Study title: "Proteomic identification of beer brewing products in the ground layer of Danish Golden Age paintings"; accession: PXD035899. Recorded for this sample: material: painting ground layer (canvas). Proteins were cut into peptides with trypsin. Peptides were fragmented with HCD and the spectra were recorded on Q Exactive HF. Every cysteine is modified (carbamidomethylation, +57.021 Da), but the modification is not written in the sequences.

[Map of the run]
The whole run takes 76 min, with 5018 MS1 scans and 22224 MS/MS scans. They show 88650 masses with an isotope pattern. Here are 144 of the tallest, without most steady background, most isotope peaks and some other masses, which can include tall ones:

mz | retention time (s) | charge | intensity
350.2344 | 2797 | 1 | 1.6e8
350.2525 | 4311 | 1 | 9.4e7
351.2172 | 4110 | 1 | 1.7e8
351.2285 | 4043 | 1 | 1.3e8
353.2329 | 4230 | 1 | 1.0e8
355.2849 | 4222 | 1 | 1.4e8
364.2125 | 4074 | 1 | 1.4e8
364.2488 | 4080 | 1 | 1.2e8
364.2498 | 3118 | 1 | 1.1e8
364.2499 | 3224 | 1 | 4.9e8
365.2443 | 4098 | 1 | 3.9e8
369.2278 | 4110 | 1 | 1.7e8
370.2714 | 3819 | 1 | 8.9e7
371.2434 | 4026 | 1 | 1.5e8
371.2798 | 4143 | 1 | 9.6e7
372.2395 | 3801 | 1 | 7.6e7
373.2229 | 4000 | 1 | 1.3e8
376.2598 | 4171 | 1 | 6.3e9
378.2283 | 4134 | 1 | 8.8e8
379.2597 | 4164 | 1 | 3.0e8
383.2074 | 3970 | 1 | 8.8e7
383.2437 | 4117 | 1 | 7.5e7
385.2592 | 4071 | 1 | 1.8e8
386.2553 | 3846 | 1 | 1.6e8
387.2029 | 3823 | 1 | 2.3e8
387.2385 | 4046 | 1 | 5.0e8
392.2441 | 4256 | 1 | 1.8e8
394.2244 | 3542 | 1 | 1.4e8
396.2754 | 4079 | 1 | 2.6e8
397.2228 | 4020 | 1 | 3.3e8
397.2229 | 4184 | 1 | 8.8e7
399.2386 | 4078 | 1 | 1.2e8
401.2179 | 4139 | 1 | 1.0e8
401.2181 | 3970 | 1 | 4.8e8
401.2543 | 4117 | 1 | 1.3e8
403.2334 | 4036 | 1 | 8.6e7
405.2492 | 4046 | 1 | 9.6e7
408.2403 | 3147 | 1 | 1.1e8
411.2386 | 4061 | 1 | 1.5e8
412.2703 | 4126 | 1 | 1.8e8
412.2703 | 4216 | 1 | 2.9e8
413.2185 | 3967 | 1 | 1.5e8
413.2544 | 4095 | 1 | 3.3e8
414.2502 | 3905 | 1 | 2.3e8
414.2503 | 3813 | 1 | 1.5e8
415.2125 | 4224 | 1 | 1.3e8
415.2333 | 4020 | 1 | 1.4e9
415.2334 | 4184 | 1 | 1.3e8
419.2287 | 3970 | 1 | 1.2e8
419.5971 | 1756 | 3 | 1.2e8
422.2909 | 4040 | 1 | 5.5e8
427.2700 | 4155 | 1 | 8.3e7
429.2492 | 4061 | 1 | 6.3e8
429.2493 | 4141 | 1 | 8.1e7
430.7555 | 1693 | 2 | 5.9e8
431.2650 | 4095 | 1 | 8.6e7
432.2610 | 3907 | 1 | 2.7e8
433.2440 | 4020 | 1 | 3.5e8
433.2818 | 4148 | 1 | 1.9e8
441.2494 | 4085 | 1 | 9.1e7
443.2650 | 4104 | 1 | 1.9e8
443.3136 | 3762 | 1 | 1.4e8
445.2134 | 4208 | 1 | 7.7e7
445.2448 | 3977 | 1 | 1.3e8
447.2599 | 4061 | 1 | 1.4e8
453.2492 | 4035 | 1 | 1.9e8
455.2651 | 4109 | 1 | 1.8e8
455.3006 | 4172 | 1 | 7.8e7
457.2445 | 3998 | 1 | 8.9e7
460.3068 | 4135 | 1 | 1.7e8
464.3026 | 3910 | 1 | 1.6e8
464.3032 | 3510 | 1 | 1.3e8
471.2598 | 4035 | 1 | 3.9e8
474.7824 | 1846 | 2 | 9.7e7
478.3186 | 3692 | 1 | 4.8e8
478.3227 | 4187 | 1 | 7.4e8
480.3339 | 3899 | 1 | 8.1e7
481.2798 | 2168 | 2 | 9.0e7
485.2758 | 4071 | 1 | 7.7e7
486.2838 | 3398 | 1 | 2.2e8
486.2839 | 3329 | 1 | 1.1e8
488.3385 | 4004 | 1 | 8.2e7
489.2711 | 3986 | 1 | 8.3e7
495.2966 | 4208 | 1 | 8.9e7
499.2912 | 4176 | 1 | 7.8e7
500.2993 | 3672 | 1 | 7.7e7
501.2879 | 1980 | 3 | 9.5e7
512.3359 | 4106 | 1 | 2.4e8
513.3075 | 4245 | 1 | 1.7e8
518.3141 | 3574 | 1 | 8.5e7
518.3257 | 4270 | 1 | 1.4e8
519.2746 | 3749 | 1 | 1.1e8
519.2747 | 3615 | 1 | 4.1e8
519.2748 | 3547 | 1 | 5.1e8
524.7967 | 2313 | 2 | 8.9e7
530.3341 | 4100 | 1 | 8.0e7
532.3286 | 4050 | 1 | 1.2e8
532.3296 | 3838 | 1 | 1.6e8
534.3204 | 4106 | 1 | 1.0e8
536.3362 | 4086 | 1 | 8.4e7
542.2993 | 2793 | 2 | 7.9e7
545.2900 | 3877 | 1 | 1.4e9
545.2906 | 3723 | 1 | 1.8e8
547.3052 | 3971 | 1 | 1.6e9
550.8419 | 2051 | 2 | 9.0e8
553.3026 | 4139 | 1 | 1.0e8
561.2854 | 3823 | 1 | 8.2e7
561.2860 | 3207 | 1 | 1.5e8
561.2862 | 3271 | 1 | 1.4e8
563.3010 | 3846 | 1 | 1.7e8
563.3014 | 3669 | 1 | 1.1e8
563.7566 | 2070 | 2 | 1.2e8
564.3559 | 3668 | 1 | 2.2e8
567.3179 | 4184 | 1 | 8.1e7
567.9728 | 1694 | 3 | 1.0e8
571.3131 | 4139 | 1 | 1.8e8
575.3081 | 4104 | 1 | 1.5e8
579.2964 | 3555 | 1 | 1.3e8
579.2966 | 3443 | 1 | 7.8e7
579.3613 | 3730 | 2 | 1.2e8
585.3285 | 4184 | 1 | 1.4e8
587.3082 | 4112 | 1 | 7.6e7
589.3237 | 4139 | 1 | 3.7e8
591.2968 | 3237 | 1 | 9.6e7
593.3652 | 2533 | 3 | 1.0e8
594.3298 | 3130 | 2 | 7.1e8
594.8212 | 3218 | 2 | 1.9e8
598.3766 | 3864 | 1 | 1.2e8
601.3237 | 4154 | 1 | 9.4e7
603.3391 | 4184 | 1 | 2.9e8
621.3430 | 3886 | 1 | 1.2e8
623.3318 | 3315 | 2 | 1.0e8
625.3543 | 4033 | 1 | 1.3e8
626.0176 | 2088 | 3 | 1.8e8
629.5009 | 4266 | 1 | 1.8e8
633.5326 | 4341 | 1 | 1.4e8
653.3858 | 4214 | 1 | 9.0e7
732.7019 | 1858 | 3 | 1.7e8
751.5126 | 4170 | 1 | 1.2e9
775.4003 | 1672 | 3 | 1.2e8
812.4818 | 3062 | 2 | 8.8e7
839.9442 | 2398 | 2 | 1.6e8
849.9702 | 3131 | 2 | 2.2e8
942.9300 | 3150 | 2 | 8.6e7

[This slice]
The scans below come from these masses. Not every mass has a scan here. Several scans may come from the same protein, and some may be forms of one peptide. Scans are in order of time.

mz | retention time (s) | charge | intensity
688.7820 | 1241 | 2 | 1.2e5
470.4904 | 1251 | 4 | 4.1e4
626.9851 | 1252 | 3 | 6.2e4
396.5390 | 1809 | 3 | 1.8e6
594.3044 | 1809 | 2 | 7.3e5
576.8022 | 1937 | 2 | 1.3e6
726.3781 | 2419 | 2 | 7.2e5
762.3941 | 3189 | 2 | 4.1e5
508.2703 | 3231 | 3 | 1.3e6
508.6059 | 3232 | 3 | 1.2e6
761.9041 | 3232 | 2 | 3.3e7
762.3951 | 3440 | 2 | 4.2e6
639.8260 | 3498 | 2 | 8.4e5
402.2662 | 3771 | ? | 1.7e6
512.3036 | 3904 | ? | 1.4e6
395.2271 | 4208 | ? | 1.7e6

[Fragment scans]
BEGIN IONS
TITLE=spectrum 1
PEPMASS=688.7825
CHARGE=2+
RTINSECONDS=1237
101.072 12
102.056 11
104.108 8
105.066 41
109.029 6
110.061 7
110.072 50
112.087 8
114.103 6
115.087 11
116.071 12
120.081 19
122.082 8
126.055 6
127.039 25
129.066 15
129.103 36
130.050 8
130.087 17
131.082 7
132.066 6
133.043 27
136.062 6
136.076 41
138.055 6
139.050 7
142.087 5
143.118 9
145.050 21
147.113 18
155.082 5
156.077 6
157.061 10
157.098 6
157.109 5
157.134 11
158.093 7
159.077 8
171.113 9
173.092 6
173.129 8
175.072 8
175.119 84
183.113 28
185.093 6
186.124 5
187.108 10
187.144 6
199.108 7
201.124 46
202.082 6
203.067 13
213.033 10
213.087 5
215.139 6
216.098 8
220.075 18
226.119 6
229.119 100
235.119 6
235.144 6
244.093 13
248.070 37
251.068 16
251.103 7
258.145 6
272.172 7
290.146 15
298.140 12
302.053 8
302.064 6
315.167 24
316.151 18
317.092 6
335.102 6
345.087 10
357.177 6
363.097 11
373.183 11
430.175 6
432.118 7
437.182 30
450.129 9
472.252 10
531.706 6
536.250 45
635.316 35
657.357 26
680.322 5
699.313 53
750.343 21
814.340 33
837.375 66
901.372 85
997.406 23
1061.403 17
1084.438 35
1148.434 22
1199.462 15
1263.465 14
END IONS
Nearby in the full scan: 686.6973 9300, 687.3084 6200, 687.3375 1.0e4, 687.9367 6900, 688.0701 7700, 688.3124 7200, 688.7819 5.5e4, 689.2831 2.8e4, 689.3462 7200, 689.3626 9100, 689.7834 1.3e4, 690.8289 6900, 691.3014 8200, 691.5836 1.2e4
Peptide: LDSCSDYVM[+15.9949]DR
Conf.: 99%
From: Grain softness protein (Gsp1B, Q43659, Triticum aestivum)
Ions assigned: 175.119 [y1], 290.146 [y2], 437.182 [y3], 536.250 [y4], 699.313 [y5], 814.340 [y6], 901.372 [y7], 1061.403 [y8], 1148.434 [y9], 1263.465 [y10], 229.119 [b2], 316.151 [b3], 157.109 [y1-H2O], 158.093 [y1-NH3], 373.183 [y3-CH4SO], 472.252 [y4-CH4SO], 635.316 [y5-CH4SO], 750.343 [y6-CH4SO], 837.375 [y7-CH4SO], 997.406 [y8-CH4SO], 1084.438 [y9-CH4SO], 1199.462 [y10-CH4SO], 298.140 [b3-H2O], 201.124 [a2], 317.092 [SCS-H2O internal], 335.102 [SCS internal], 345.087 [DSC-H2O internal], 363.097 [DSC internal], 450.129 [DSCS internal], 112.087 [imm(R-NH3)], 133.043 [imm(C(cam))], 136.076 [imm(Y)]

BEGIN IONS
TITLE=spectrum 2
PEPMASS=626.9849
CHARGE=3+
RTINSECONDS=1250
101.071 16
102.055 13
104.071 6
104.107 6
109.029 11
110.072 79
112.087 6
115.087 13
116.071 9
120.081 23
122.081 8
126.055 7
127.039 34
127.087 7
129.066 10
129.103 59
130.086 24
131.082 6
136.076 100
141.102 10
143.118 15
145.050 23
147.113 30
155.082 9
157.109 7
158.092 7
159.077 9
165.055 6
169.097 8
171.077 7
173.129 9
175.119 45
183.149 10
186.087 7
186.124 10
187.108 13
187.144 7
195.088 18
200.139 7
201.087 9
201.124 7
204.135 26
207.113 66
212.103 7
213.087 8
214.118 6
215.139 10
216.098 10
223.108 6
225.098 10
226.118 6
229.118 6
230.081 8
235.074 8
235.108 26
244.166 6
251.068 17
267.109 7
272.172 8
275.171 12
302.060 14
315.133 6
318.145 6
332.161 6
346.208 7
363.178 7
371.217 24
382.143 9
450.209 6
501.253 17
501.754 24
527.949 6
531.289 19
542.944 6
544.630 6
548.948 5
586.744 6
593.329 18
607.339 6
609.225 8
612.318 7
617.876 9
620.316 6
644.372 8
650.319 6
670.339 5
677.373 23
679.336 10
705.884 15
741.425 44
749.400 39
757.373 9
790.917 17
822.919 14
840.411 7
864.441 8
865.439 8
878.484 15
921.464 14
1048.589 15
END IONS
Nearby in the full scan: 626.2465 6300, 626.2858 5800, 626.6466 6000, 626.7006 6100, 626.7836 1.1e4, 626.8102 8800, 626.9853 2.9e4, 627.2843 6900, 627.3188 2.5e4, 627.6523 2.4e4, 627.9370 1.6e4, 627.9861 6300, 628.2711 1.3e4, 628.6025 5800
Peptide: AYM[+15.9949]SGPAHGIHPLANAAGK
Conf.: 99%
From: Oil body-associated protein 1A-like (CFC21_077962, A0A9R1HWI1, Triticum aestivum)
Ions assigned: 147.113 [y1], 204.135 [y2], 275.171 [y3], 346.208 [y4], 531.289 [y6], 644.372 [y7], 741.425 [y8], 371.217 [y8++], 878.484 [y9], 1048.589 [y11], 593.329 [y12++], 677.373 [y14++], 705.884 [y15++], 749.400 [y16++], 822.919 [y17++], 548.948 [y17+++], 235.108 [b2], 382.143 [b3], 129.103 [y1-H2O], 130.086 [y1-NH3], 186.124 [y2-H2O], 187.108 [y2-NH3], 790.917 [y17-CH4SO++], 318.145 [b3-CH4SO], 207.113 [a2], 101.071 [AG-CO internal], 127.087 [GP-CO internal], 129.066 [AG internal], 141.102 [PA-CO internal], 155.082 [GP internal], 158.092 [AN-CO internal], 169.097 [PA internal], 186.087 [AN internal], 195.088 [HG internal], 226.118 [GPA internal], 235.074 [M[+15.9949]S internal], 363.178 [GPAH internal], 110.072 [imm(H)], 136.076 [imm(Y)]

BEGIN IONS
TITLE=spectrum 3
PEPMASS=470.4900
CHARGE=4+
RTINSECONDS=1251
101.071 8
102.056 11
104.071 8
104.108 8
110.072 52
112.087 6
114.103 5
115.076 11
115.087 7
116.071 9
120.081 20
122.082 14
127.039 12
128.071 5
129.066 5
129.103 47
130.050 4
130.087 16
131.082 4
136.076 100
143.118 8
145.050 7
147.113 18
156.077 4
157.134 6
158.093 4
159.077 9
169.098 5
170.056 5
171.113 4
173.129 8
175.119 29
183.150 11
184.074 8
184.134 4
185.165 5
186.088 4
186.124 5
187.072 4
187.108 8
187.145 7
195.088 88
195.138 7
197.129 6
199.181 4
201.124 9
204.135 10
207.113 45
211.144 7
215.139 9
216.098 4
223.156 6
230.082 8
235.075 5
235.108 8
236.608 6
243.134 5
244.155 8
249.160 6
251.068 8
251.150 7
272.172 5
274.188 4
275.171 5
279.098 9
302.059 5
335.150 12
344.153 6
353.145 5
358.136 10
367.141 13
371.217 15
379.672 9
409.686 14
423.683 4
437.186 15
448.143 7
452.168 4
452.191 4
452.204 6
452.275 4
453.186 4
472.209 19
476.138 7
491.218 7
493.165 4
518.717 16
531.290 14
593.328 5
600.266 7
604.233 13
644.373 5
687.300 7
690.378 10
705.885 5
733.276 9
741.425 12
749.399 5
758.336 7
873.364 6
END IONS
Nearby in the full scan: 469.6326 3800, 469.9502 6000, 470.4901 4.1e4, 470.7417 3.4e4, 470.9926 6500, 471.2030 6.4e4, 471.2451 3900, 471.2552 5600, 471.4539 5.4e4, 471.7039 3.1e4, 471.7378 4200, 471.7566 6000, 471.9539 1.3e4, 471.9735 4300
Same neutral mass as scan 2, in a different charge state and at about the same time. Shared peaks include scan 2's y3, y6, y7, y8, y8++, y12++, y15++ and y16++.
Peptide: AYM[+15.9949]SGPAHGIHPLANAAGK
Conf.: 99%
From: Oil body-associated protein 1A-like (CFC21_077962, A0A9R1HWI1, Triticum aestivum)
Ions assigned: 147.113 [y1], 204.135 [y2], 275.171 [y3], 531.290 [y6], 644.373 [y7], 741.425 [y8], 371.217 [y8++], 593.328 [y12++], 705.885 [y15++], 749.399 [y16++], 235.108 [b2], 129.103 [y1-H2O], 130.087 [y1-NH3], 186.124 [y2-H2O], 187.108 [y2-NH3], 207.113 [a2], 110.072 [imm(H)], 136.076 [imm(Y)]

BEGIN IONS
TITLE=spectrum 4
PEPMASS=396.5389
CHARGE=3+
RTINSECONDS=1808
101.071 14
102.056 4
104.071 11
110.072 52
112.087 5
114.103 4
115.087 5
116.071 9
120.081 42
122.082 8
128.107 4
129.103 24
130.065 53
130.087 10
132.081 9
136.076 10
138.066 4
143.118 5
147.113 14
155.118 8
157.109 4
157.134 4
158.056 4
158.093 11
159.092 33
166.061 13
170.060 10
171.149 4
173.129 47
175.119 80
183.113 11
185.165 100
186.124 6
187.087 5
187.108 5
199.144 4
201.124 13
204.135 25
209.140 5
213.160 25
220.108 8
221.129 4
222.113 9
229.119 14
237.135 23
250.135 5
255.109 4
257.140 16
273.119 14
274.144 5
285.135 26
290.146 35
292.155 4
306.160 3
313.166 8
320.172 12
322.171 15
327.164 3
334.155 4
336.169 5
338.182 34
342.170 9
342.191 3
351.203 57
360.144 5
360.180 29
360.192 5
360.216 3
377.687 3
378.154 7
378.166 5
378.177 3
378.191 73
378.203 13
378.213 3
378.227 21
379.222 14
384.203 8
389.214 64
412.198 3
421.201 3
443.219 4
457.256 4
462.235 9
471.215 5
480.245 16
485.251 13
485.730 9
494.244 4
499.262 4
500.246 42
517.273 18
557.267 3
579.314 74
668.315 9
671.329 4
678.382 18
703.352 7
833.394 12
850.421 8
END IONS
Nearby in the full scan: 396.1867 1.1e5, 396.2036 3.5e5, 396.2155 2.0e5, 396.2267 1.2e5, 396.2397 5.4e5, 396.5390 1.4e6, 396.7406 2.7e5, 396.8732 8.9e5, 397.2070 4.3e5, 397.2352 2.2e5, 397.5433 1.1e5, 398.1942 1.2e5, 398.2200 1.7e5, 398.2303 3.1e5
Peptide: TVHFWQVDR
Conf.: 99%
From: Oil body-associated protein 1A-like (CFC21_077962, A0A9R1HWI1, Triticum aestivum)
Ions assigned: 175.119 [y1], 290.146 [y2], 389.214 [y3], 517.273 [y4], 703.352 [y5], 850.421 [y6], 494.244 [y7++], 201.124 [b2], 338.182 [b3], 485.251 [b4], 671.329 [b5], 336.169 [b5++], 157.109 [y1-H2O], 158.093 [y1-NH3], 273.119 [y2-NH3], 499.262 [y4-H2O], 500.246 [y4-NH3], 250.135 [y4-H2O++], 833.394 [y6-NH3], 485.730 [y7-NH3++], 183.113 [b2-H2O], 320.172 [b3-H2O], 327.164 [b5-H2O++], 173.129 [a2], 457.256 [a4], 384.203 [VHF internal], 471.215 [HFW internal], 101.071 [imm(Q)], 110.072 [imm(H)], 112.087 [imm(R-NH3)], 120.081 [imm(F)], 159.092 [imm(W)]

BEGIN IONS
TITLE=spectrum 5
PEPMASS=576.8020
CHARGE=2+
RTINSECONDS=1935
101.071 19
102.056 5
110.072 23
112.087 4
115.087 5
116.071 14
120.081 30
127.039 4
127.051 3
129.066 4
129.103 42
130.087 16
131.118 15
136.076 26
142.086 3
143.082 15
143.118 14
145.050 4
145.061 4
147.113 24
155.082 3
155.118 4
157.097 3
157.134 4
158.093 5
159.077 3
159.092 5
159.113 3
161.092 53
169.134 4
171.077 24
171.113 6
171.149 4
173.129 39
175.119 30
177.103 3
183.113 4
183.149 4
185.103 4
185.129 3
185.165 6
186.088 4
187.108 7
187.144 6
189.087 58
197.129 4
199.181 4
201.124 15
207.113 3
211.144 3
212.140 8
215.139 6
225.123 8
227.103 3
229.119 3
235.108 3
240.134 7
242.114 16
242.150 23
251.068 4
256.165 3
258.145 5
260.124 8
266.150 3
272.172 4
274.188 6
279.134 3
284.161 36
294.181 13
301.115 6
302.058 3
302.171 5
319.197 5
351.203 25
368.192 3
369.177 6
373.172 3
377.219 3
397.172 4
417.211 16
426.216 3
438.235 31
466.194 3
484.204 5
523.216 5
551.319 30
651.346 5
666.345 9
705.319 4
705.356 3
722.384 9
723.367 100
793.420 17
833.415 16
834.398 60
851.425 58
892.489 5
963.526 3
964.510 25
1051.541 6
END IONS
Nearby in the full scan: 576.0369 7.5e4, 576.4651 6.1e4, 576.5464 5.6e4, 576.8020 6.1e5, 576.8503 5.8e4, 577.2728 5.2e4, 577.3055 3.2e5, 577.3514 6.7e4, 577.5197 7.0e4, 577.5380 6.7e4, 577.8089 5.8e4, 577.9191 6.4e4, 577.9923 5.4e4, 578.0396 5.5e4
Peptide: TSIQGDLSGFK
Conf.: 99%
From: Grain softness protein (Gsp1B, Q43659, Triticum aestivum)
Ions assigned: 147.113 [y1], 294.181 [y2], 351.203 [y3], 438.235 [y4], 551.319 [y5], 666.345 [y6], 723.367 [y7], 851.425 [y8], 426.216 [y8++], 964.510 [y9], 1051.541 [y10], 189.087 [b2], 302.171 [b3], 129.103 [y1-H2O], 130.087 [y1-NH3], 705.356 [y7-H2O], 833.415 [y8-H2O], 834.398 [y8-NH3], 417.211 [y8-H2O++], 171.077 [b2-H2O], 284.161 [b3-H2O], 161.092 [a2], 127.051 [SG-H2O internal], 145.061 [SG internal], 158.093 [QG-CO internal], 173.129 [SI-CO internal], 183.113 [SI-H2O internal], 186.088 [QG internal], 201.124 [SI internal], 229.119 [DL internal], 240.134 [LSG-H2O internal], 242.150 [IQ internal], 258.145 [LSG internal], 301.115 [QGD internal], 373.172 [GDLS internal], 101.071 [imm(Q)], 120.081 [imm(F)]

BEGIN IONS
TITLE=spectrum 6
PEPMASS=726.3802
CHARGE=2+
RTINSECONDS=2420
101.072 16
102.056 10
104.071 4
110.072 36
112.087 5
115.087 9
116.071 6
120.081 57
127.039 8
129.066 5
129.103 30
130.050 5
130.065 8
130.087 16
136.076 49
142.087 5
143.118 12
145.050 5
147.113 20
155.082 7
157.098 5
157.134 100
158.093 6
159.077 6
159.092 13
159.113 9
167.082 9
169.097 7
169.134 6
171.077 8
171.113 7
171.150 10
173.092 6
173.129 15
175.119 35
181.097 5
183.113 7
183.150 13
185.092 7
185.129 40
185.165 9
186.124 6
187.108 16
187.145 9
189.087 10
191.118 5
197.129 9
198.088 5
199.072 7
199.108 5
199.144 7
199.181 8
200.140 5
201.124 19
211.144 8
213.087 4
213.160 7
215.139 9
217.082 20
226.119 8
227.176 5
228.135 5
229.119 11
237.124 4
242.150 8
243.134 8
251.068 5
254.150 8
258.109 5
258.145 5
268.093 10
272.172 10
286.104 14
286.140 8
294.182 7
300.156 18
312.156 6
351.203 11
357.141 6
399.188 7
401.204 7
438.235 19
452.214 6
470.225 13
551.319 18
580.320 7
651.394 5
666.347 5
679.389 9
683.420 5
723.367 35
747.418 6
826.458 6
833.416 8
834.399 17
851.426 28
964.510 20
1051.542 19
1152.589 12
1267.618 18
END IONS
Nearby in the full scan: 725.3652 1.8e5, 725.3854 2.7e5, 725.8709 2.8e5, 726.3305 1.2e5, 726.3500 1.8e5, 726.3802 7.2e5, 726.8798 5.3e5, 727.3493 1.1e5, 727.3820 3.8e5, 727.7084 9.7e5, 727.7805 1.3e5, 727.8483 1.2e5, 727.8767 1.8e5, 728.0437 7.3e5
Against scan 5, this peptide measures about 299.16 Da heavier. The peaks in common include scan 5's y3, y4, y5, y6, y7, y8, y9 and y10.
Peptide: IWTSIQGDLSGFK
Conf.: 90%
From: Grain softness protein (Gsp1B, Q43659, Triticum aestivum)
Ions assigned: 147.113 [y1], 294.182 [y2], 351.203 [y3], 438.235 [y4], 551.319 [y5], 666.347 [y6], 723.367 [y7], 851.426 [y8], 964.510 [y9], 1051.542 [y10], 1152.589 [y11], 129.103 [y1-H2O], 130.087 [y1-NH3], 833.416 [y8-H2O], 834.399 [y8-NH3], 258.145 [LSG internal], 286.140 [GDL internal], 101.072 [imm(Q)], 120.081 [imm(F)], 159.092 [imm(W)]

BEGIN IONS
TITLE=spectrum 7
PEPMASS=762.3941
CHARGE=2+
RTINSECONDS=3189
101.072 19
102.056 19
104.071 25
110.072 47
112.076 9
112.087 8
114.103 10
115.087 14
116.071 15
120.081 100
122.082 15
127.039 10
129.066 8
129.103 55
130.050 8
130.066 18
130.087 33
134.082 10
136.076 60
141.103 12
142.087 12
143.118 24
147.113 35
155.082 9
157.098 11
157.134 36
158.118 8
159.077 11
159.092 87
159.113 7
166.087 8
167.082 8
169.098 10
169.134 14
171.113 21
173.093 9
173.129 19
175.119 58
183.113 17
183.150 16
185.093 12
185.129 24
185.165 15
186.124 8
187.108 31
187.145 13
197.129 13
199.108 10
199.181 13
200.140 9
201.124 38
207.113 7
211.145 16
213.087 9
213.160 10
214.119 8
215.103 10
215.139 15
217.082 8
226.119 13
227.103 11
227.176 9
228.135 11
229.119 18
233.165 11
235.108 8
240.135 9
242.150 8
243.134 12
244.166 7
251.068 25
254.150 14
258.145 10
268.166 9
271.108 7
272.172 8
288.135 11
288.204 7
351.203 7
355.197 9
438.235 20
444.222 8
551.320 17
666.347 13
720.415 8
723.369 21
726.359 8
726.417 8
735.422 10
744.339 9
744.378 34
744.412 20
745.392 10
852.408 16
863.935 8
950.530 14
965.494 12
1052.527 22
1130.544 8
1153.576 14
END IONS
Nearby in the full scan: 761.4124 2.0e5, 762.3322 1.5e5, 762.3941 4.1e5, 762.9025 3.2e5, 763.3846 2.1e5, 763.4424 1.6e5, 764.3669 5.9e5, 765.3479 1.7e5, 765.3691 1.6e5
Against scan 6, this peptide measures about 72.03 Da heavier. The peaks in common include that scan's y1, y3, y4, y5, y6 and y7.
Peptide: AIWTSIQ[+0.9840]GDLSGFK
Conf.: 99%
From: Grain softness protein (Gsp1B, Q43659, Triticum aestivum)
Ions assigned: 147.113 [y1], 351.203 [y3], 438.235 [y4], 551.320 [y5], 666.347 [y6], 723.369 [y7], 852.408 [y8], 965.494 [y9], 1052.527 [y10], 1153.576 [y11], 185.129 [b2], 129.103 [y1-H2O], 130.087 [y1-NH3], 157.134 [a2], 240.135 [LSG-H2O internal], 258.145 [LSG internal], 120.081 [imm(F)], 159.092 [imm(W)]

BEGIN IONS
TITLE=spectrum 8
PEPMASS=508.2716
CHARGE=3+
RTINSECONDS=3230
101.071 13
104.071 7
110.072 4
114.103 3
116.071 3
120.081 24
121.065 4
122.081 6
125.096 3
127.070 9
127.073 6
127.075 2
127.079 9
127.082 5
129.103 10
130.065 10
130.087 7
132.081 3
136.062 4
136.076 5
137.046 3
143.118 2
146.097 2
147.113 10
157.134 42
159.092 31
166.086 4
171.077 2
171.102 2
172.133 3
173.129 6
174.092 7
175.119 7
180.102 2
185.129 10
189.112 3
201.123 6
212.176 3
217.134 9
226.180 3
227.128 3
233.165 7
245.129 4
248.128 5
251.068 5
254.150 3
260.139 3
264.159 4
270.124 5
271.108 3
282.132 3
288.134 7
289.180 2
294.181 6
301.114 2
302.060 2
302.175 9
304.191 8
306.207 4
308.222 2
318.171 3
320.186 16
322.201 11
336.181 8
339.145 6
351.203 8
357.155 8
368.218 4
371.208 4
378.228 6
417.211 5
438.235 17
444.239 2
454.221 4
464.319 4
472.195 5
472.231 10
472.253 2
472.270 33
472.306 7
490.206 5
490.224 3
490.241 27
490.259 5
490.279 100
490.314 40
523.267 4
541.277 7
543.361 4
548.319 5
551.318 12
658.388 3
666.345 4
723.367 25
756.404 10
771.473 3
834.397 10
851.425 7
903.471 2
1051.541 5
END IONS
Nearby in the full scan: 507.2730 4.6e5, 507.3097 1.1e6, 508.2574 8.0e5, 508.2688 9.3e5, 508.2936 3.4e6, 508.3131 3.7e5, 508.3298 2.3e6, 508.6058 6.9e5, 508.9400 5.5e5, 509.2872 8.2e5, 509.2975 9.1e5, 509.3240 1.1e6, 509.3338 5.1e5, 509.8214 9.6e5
Against scan 7, this peptide measures about 0.98 Da lighter. Shared peaks include that scan's b2, y1, y3, y4, y5, y6 and y7. Shifted by that mass: that scan's y8 to 851.425, y10 to 1051.541.
Peptide: AIWTSIQGDLSGFK
Conf.: 99%
From: Grain softness protein (Gsp1B, Q43659, Triticum aestivum)
Ions assigned: 147.113 [y1], 294.181 [y2], 351.203 [y3], 438.235 [y4], 551.318 [y5], 666.345 [y6], 723.367 [y7], 851.425 [y8], 1051.541 [y10], 185.129 [b2], 371.208 [b3], 472.253 [b4], 129.103 [y1-H2O], 130.087 [y1-NH3], 834.397 [y8-NH3], 417.211 [y8-H2O++], 541.277 [b5-H2O], 157.134 [a2], 301.114 [QGD internal], 101.071 [imm(Q)], 120.081 [imm(F)], 159.092 [imm(W)]

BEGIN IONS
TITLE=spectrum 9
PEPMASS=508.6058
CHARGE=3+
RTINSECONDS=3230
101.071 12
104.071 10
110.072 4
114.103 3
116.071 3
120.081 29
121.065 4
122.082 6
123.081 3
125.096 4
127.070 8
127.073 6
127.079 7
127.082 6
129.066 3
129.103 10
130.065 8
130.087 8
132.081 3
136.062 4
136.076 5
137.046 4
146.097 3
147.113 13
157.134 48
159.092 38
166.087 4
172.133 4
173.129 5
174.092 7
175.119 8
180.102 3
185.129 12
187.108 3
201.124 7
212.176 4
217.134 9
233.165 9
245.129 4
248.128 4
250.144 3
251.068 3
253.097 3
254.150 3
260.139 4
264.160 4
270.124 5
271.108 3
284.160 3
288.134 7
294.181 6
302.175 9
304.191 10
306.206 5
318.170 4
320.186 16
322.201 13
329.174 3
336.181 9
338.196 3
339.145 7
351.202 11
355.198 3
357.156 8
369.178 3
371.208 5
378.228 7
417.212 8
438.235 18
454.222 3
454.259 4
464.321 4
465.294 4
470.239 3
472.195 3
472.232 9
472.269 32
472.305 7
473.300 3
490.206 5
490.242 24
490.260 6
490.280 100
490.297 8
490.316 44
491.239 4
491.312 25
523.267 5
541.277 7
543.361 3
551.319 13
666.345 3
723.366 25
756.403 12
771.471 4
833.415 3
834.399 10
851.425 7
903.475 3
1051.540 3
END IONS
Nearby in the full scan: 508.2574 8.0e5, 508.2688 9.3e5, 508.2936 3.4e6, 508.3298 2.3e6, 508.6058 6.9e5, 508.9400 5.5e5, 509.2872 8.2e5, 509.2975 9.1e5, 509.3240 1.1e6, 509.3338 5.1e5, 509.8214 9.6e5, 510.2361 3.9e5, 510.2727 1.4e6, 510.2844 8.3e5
Peptide: AIWTSIQGDLSGFK with an M+1 precursor
Conf.: 99%
From: Grain softness protein (Gsp1B, Q43659, Triticum aestivum)
Ions assigned: 147.113 [y1], 294.181 [y2], 351.202 [y3], 438.235 [y4], 551.319 [y5], 666.345 [y6], 723.366 [y7], 851.425 [y8], 1051.540 [y10], 185.129 [b2], 371.208 [b3], 129.103 [y1-H2O], 130.087 [y1-NH3], 833.415 [y8-H2O], 834.399 [y8-NH3], 417.212 [y8-H2O++], 541.277 [b5-H2O], 157.134 [a2], 101.071 [imm(Q)], 120.081 [imm(F)], 159.092 [imm(W)]

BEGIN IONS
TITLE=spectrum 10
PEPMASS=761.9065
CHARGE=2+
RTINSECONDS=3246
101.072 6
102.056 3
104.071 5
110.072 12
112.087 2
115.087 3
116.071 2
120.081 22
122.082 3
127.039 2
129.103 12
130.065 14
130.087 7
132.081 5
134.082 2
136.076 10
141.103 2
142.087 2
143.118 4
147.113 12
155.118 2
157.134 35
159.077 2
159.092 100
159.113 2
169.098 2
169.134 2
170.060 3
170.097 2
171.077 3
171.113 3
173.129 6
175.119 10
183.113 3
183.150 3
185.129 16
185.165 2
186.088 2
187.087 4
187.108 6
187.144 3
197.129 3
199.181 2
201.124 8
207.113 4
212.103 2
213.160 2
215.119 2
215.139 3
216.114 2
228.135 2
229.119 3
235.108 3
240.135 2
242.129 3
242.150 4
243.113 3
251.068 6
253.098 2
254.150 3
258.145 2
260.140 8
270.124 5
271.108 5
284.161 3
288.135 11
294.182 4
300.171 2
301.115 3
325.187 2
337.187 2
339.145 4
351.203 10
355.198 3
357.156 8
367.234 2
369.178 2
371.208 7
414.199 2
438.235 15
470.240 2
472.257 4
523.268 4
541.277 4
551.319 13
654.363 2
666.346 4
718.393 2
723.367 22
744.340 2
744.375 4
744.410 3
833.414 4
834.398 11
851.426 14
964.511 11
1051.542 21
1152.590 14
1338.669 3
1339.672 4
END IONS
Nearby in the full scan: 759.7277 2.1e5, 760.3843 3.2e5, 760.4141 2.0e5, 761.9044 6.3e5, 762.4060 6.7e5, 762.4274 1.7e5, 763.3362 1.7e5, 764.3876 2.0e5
The same neutral mass as scan 8, in a different charge state and at about the same time. Recurring here: scan 8's y2, y3, y4, y5, y6, y7, y8 and y10.
Peptide: AIWTSIQGDLSGFK
Conf.: 99%
From: Grain softness protein (Gsp1B, Q43659, Triticum aestivum)
Ions assigned: 147.113 [y1], 294.182 [y2], 351.203 [y3], 438.235 [y4], 551.319 [y5], 666.346 [y6], 723.367 [y7], 851.426 [y8], 964.511 [y9], 1051.542 [y10], 1152.590 [y11], 1338.669 [y12], 185.129 [b2], 371.208 [b3], 472.257 [b4], 129.103 [y1-H2O], 130.087 [y1-NH3], 833.414 [y8-H2O], 834.398 [y8-NH3], 541.277 [b5-H2O], 654.363 [b6-H2O], 157.134 [a2], 173.129 [SI-CO internal], 183.113 [SI-H2O internal], 186.088 [QG internal], 201.124 [SI internal], 229.119 [DL internal], 240.135 [LSG-H2O internal], 242.150 [IQ internal], 258.145 [LSG internal], 260.140 [WT-CO internal], 270.124 [WT-H2O internal], 288.135 [WT internal], 300.171 [IW internal], 301.115 [QGD internal], 414.199 [IQGD internal], 101.072 [imm(Q)], 120.081 [imm(F)], 159.092 [imm(W)], 1339.672 [y12 iso1]

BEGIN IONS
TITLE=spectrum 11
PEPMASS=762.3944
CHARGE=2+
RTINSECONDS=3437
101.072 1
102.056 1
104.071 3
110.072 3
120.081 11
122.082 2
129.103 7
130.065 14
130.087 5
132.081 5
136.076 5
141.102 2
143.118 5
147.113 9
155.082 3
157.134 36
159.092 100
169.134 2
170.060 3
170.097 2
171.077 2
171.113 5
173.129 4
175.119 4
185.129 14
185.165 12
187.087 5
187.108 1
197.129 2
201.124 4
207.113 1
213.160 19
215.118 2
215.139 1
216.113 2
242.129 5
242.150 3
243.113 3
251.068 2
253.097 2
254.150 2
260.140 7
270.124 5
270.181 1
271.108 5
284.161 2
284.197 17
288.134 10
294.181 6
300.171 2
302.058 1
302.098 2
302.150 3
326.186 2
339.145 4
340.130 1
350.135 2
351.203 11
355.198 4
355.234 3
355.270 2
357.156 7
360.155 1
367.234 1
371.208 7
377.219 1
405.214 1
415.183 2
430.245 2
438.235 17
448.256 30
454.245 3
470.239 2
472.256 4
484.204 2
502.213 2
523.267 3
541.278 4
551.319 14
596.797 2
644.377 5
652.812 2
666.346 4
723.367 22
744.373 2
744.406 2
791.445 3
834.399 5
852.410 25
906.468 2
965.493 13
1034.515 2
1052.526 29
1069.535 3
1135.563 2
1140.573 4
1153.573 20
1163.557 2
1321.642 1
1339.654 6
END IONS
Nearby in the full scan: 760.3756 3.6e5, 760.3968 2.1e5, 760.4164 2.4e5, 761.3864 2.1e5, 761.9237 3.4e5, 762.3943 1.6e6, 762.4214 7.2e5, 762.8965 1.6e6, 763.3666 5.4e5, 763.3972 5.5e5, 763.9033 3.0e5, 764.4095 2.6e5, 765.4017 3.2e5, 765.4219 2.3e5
The same precursor as scan 7, but 4 min later. Recurring here: scan 7's y4, y5, y6, y7, y8, y9, y10 and y11.
Peptide: AIWTSIQ[+0.9840]GDLSGFK
Conf.: 99%
From: Grain softness protein (Gsp1B, Q43659, Triticum aestivum)
Ions assigned: 147.113 [y1], 294.181 [y2], 351.203 [y3], 438.235 [y4], 551.319 [y5], 666.346 [y6], 723.367 [y7], 852.410 [y8], 965.493 [y9], 1052.526 [y10], 1153.573 [y11], 1339.654 [y12], 185.129 [b2], 371.208 [b3], 472.256 [b4], 129.103 [y1-H2O], 130.087 [y1-NH3], 834.399 [y8-H2O], 1034.515 [y10-H2O], 1135.563 [y11-H2O], 1321.642 [y12-H2O], 454.245 [b4-H2O], 541.278 [b5-H2O], 157.134 [a2], 173.129 [SI-CO internal], 201.124 [SI internal], 260.140 [WT-CO internal], 270.124 [WT-H2O internal], 288.134 [WT internal], 300.171 [IW internal], 302.098 [Q[+0.9840]GD internal], 405.214 [LSGF internal], 415.183 [IQ[+0.9840]GD internal], 120.081 [imm(F)], 159.092 [imm(W)]

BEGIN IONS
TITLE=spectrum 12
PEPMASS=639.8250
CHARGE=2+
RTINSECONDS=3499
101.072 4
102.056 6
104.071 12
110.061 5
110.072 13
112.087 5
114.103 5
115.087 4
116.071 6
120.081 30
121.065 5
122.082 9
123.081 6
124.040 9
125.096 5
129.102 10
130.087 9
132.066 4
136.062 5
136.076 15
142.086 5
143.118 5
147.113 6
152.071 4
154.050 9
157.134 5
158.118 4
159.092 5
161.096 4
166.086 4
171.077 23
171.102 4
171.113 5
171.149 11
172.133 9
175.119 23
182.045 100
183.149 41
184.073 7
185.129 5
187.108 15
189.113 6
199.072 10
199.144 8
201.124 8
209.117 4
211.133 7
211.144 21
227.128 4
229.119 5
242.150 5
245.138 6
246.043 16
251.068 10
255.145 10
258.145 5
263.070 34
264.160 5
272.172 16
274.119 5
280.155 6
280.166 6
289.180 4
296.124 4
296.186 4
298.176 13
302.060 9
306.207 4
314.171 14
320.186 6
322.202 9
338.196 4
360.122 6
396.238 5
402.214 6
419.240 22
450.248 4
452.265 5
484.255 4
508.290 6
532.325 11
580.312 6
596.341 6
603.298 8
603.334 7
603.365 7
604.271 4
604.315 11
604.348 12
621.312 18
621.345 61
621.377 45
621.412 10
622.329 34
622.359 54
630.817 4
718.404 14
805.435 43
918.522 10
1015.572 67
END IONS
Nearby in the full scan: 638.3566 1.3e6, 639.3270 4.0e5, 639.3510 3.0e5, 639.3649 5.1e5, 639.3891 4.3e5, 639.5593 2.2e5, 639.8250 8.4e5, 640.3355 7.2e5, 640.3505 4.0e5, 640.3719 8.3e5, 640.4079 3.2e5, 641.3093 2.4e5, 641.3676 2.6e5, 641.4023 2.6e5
Peptide: DM[+15.9949]PLSWIFPR with an M+1 precursor
Conf.: 99%
From: Grain softness protein (Gsp1B, Q43659, Triticum aestivum)
Ions assigned: 175.119 [y1], 272.172 [y2], 419.240 [y3], 532.325 [y4], 718.404 [y5], 805.435 [y6], 918.522 [y7], 1015.572 [y8], 508.290 [y8++], 263.070 [b2], 360.122 [b3], 255.145 [y2-NH3], 402.214 [y3-NH3], 199.072 [b2-CH4SO], 296.124 [b3-CH4SO], 280.166 [PLS-H2O internal], 298.176 [PLS internal], 484.255 [PLSW internal], 112.087 [imm(R-NH3)], 120.081 [imm(F)], 159.092 [imm(W)]

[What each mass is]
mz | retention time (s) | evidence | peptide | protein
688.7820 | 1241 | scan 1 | LDSCSDYVM[+15.9949]DR | Gsp1B
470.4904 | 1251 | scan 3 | AYM[+15.9949]SGPAHGIHPLANAAGK | Oil body-associated protein 1A-like (A0A9R1HWI1)
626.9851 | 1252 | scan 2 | AYM[+15.9949]SGPAHGIHPLANAAGK | Oil body-associated protein 1A-like (A0A9R1HWI1)
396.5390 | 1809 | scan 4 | TVHFWQVDR | Oil body-associated protein 1A-like (A0A9R1HWI1)
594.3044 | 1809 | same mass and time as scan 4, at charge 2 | TVHFWQVDR | Oil body-associated protein 1A-like (A0A9R1HWI1)
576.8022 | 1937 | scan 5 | TSIQGDLSGFK | Gsp1B
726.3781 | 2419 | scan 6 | IWTSIQGDLSGFK | Gsp1B
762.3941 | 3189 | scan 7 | AIWTSIQ[+0.9840]GDLSGFK | Gsp1B
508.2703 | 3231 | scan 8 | AIWTSIQGDLSGFK | Gsp1B
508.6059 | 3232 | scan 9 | AIWTSIQGDLSGFK with an M+1 precursor | Gsp1B
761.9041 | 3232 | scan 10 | AIWTSIQGDLSGFK | Gsp1B
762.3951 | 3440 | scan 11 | AIWTSIQ[+0.9840]GDLSGFK | Gsp1B
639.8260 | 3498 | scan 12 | DM[+15.9949]PLSWIFPR with an M+1 precursor | Gsp1B
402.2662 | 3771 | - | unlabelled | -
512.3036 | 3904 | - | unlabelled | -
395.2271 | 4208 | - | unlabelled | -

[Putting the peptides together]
- Scans 1, 5, 6, 7, 8, 9, 10, 11 and 12: 5 peptides of Grain softness protein (Gsp1B, Q43659, Triticum aestivum). These scans cover residues 60-70, 75-84 and 113-126 of its 164 residues.
- Scans 2, 3 and 4: 2 peptides of Oil body-associated protein 1A-like (CFC21_077962, A0A9R1HWI1, Triticum aestivum). These scans cover residues 143-151 and 196-214 of its 236 residues.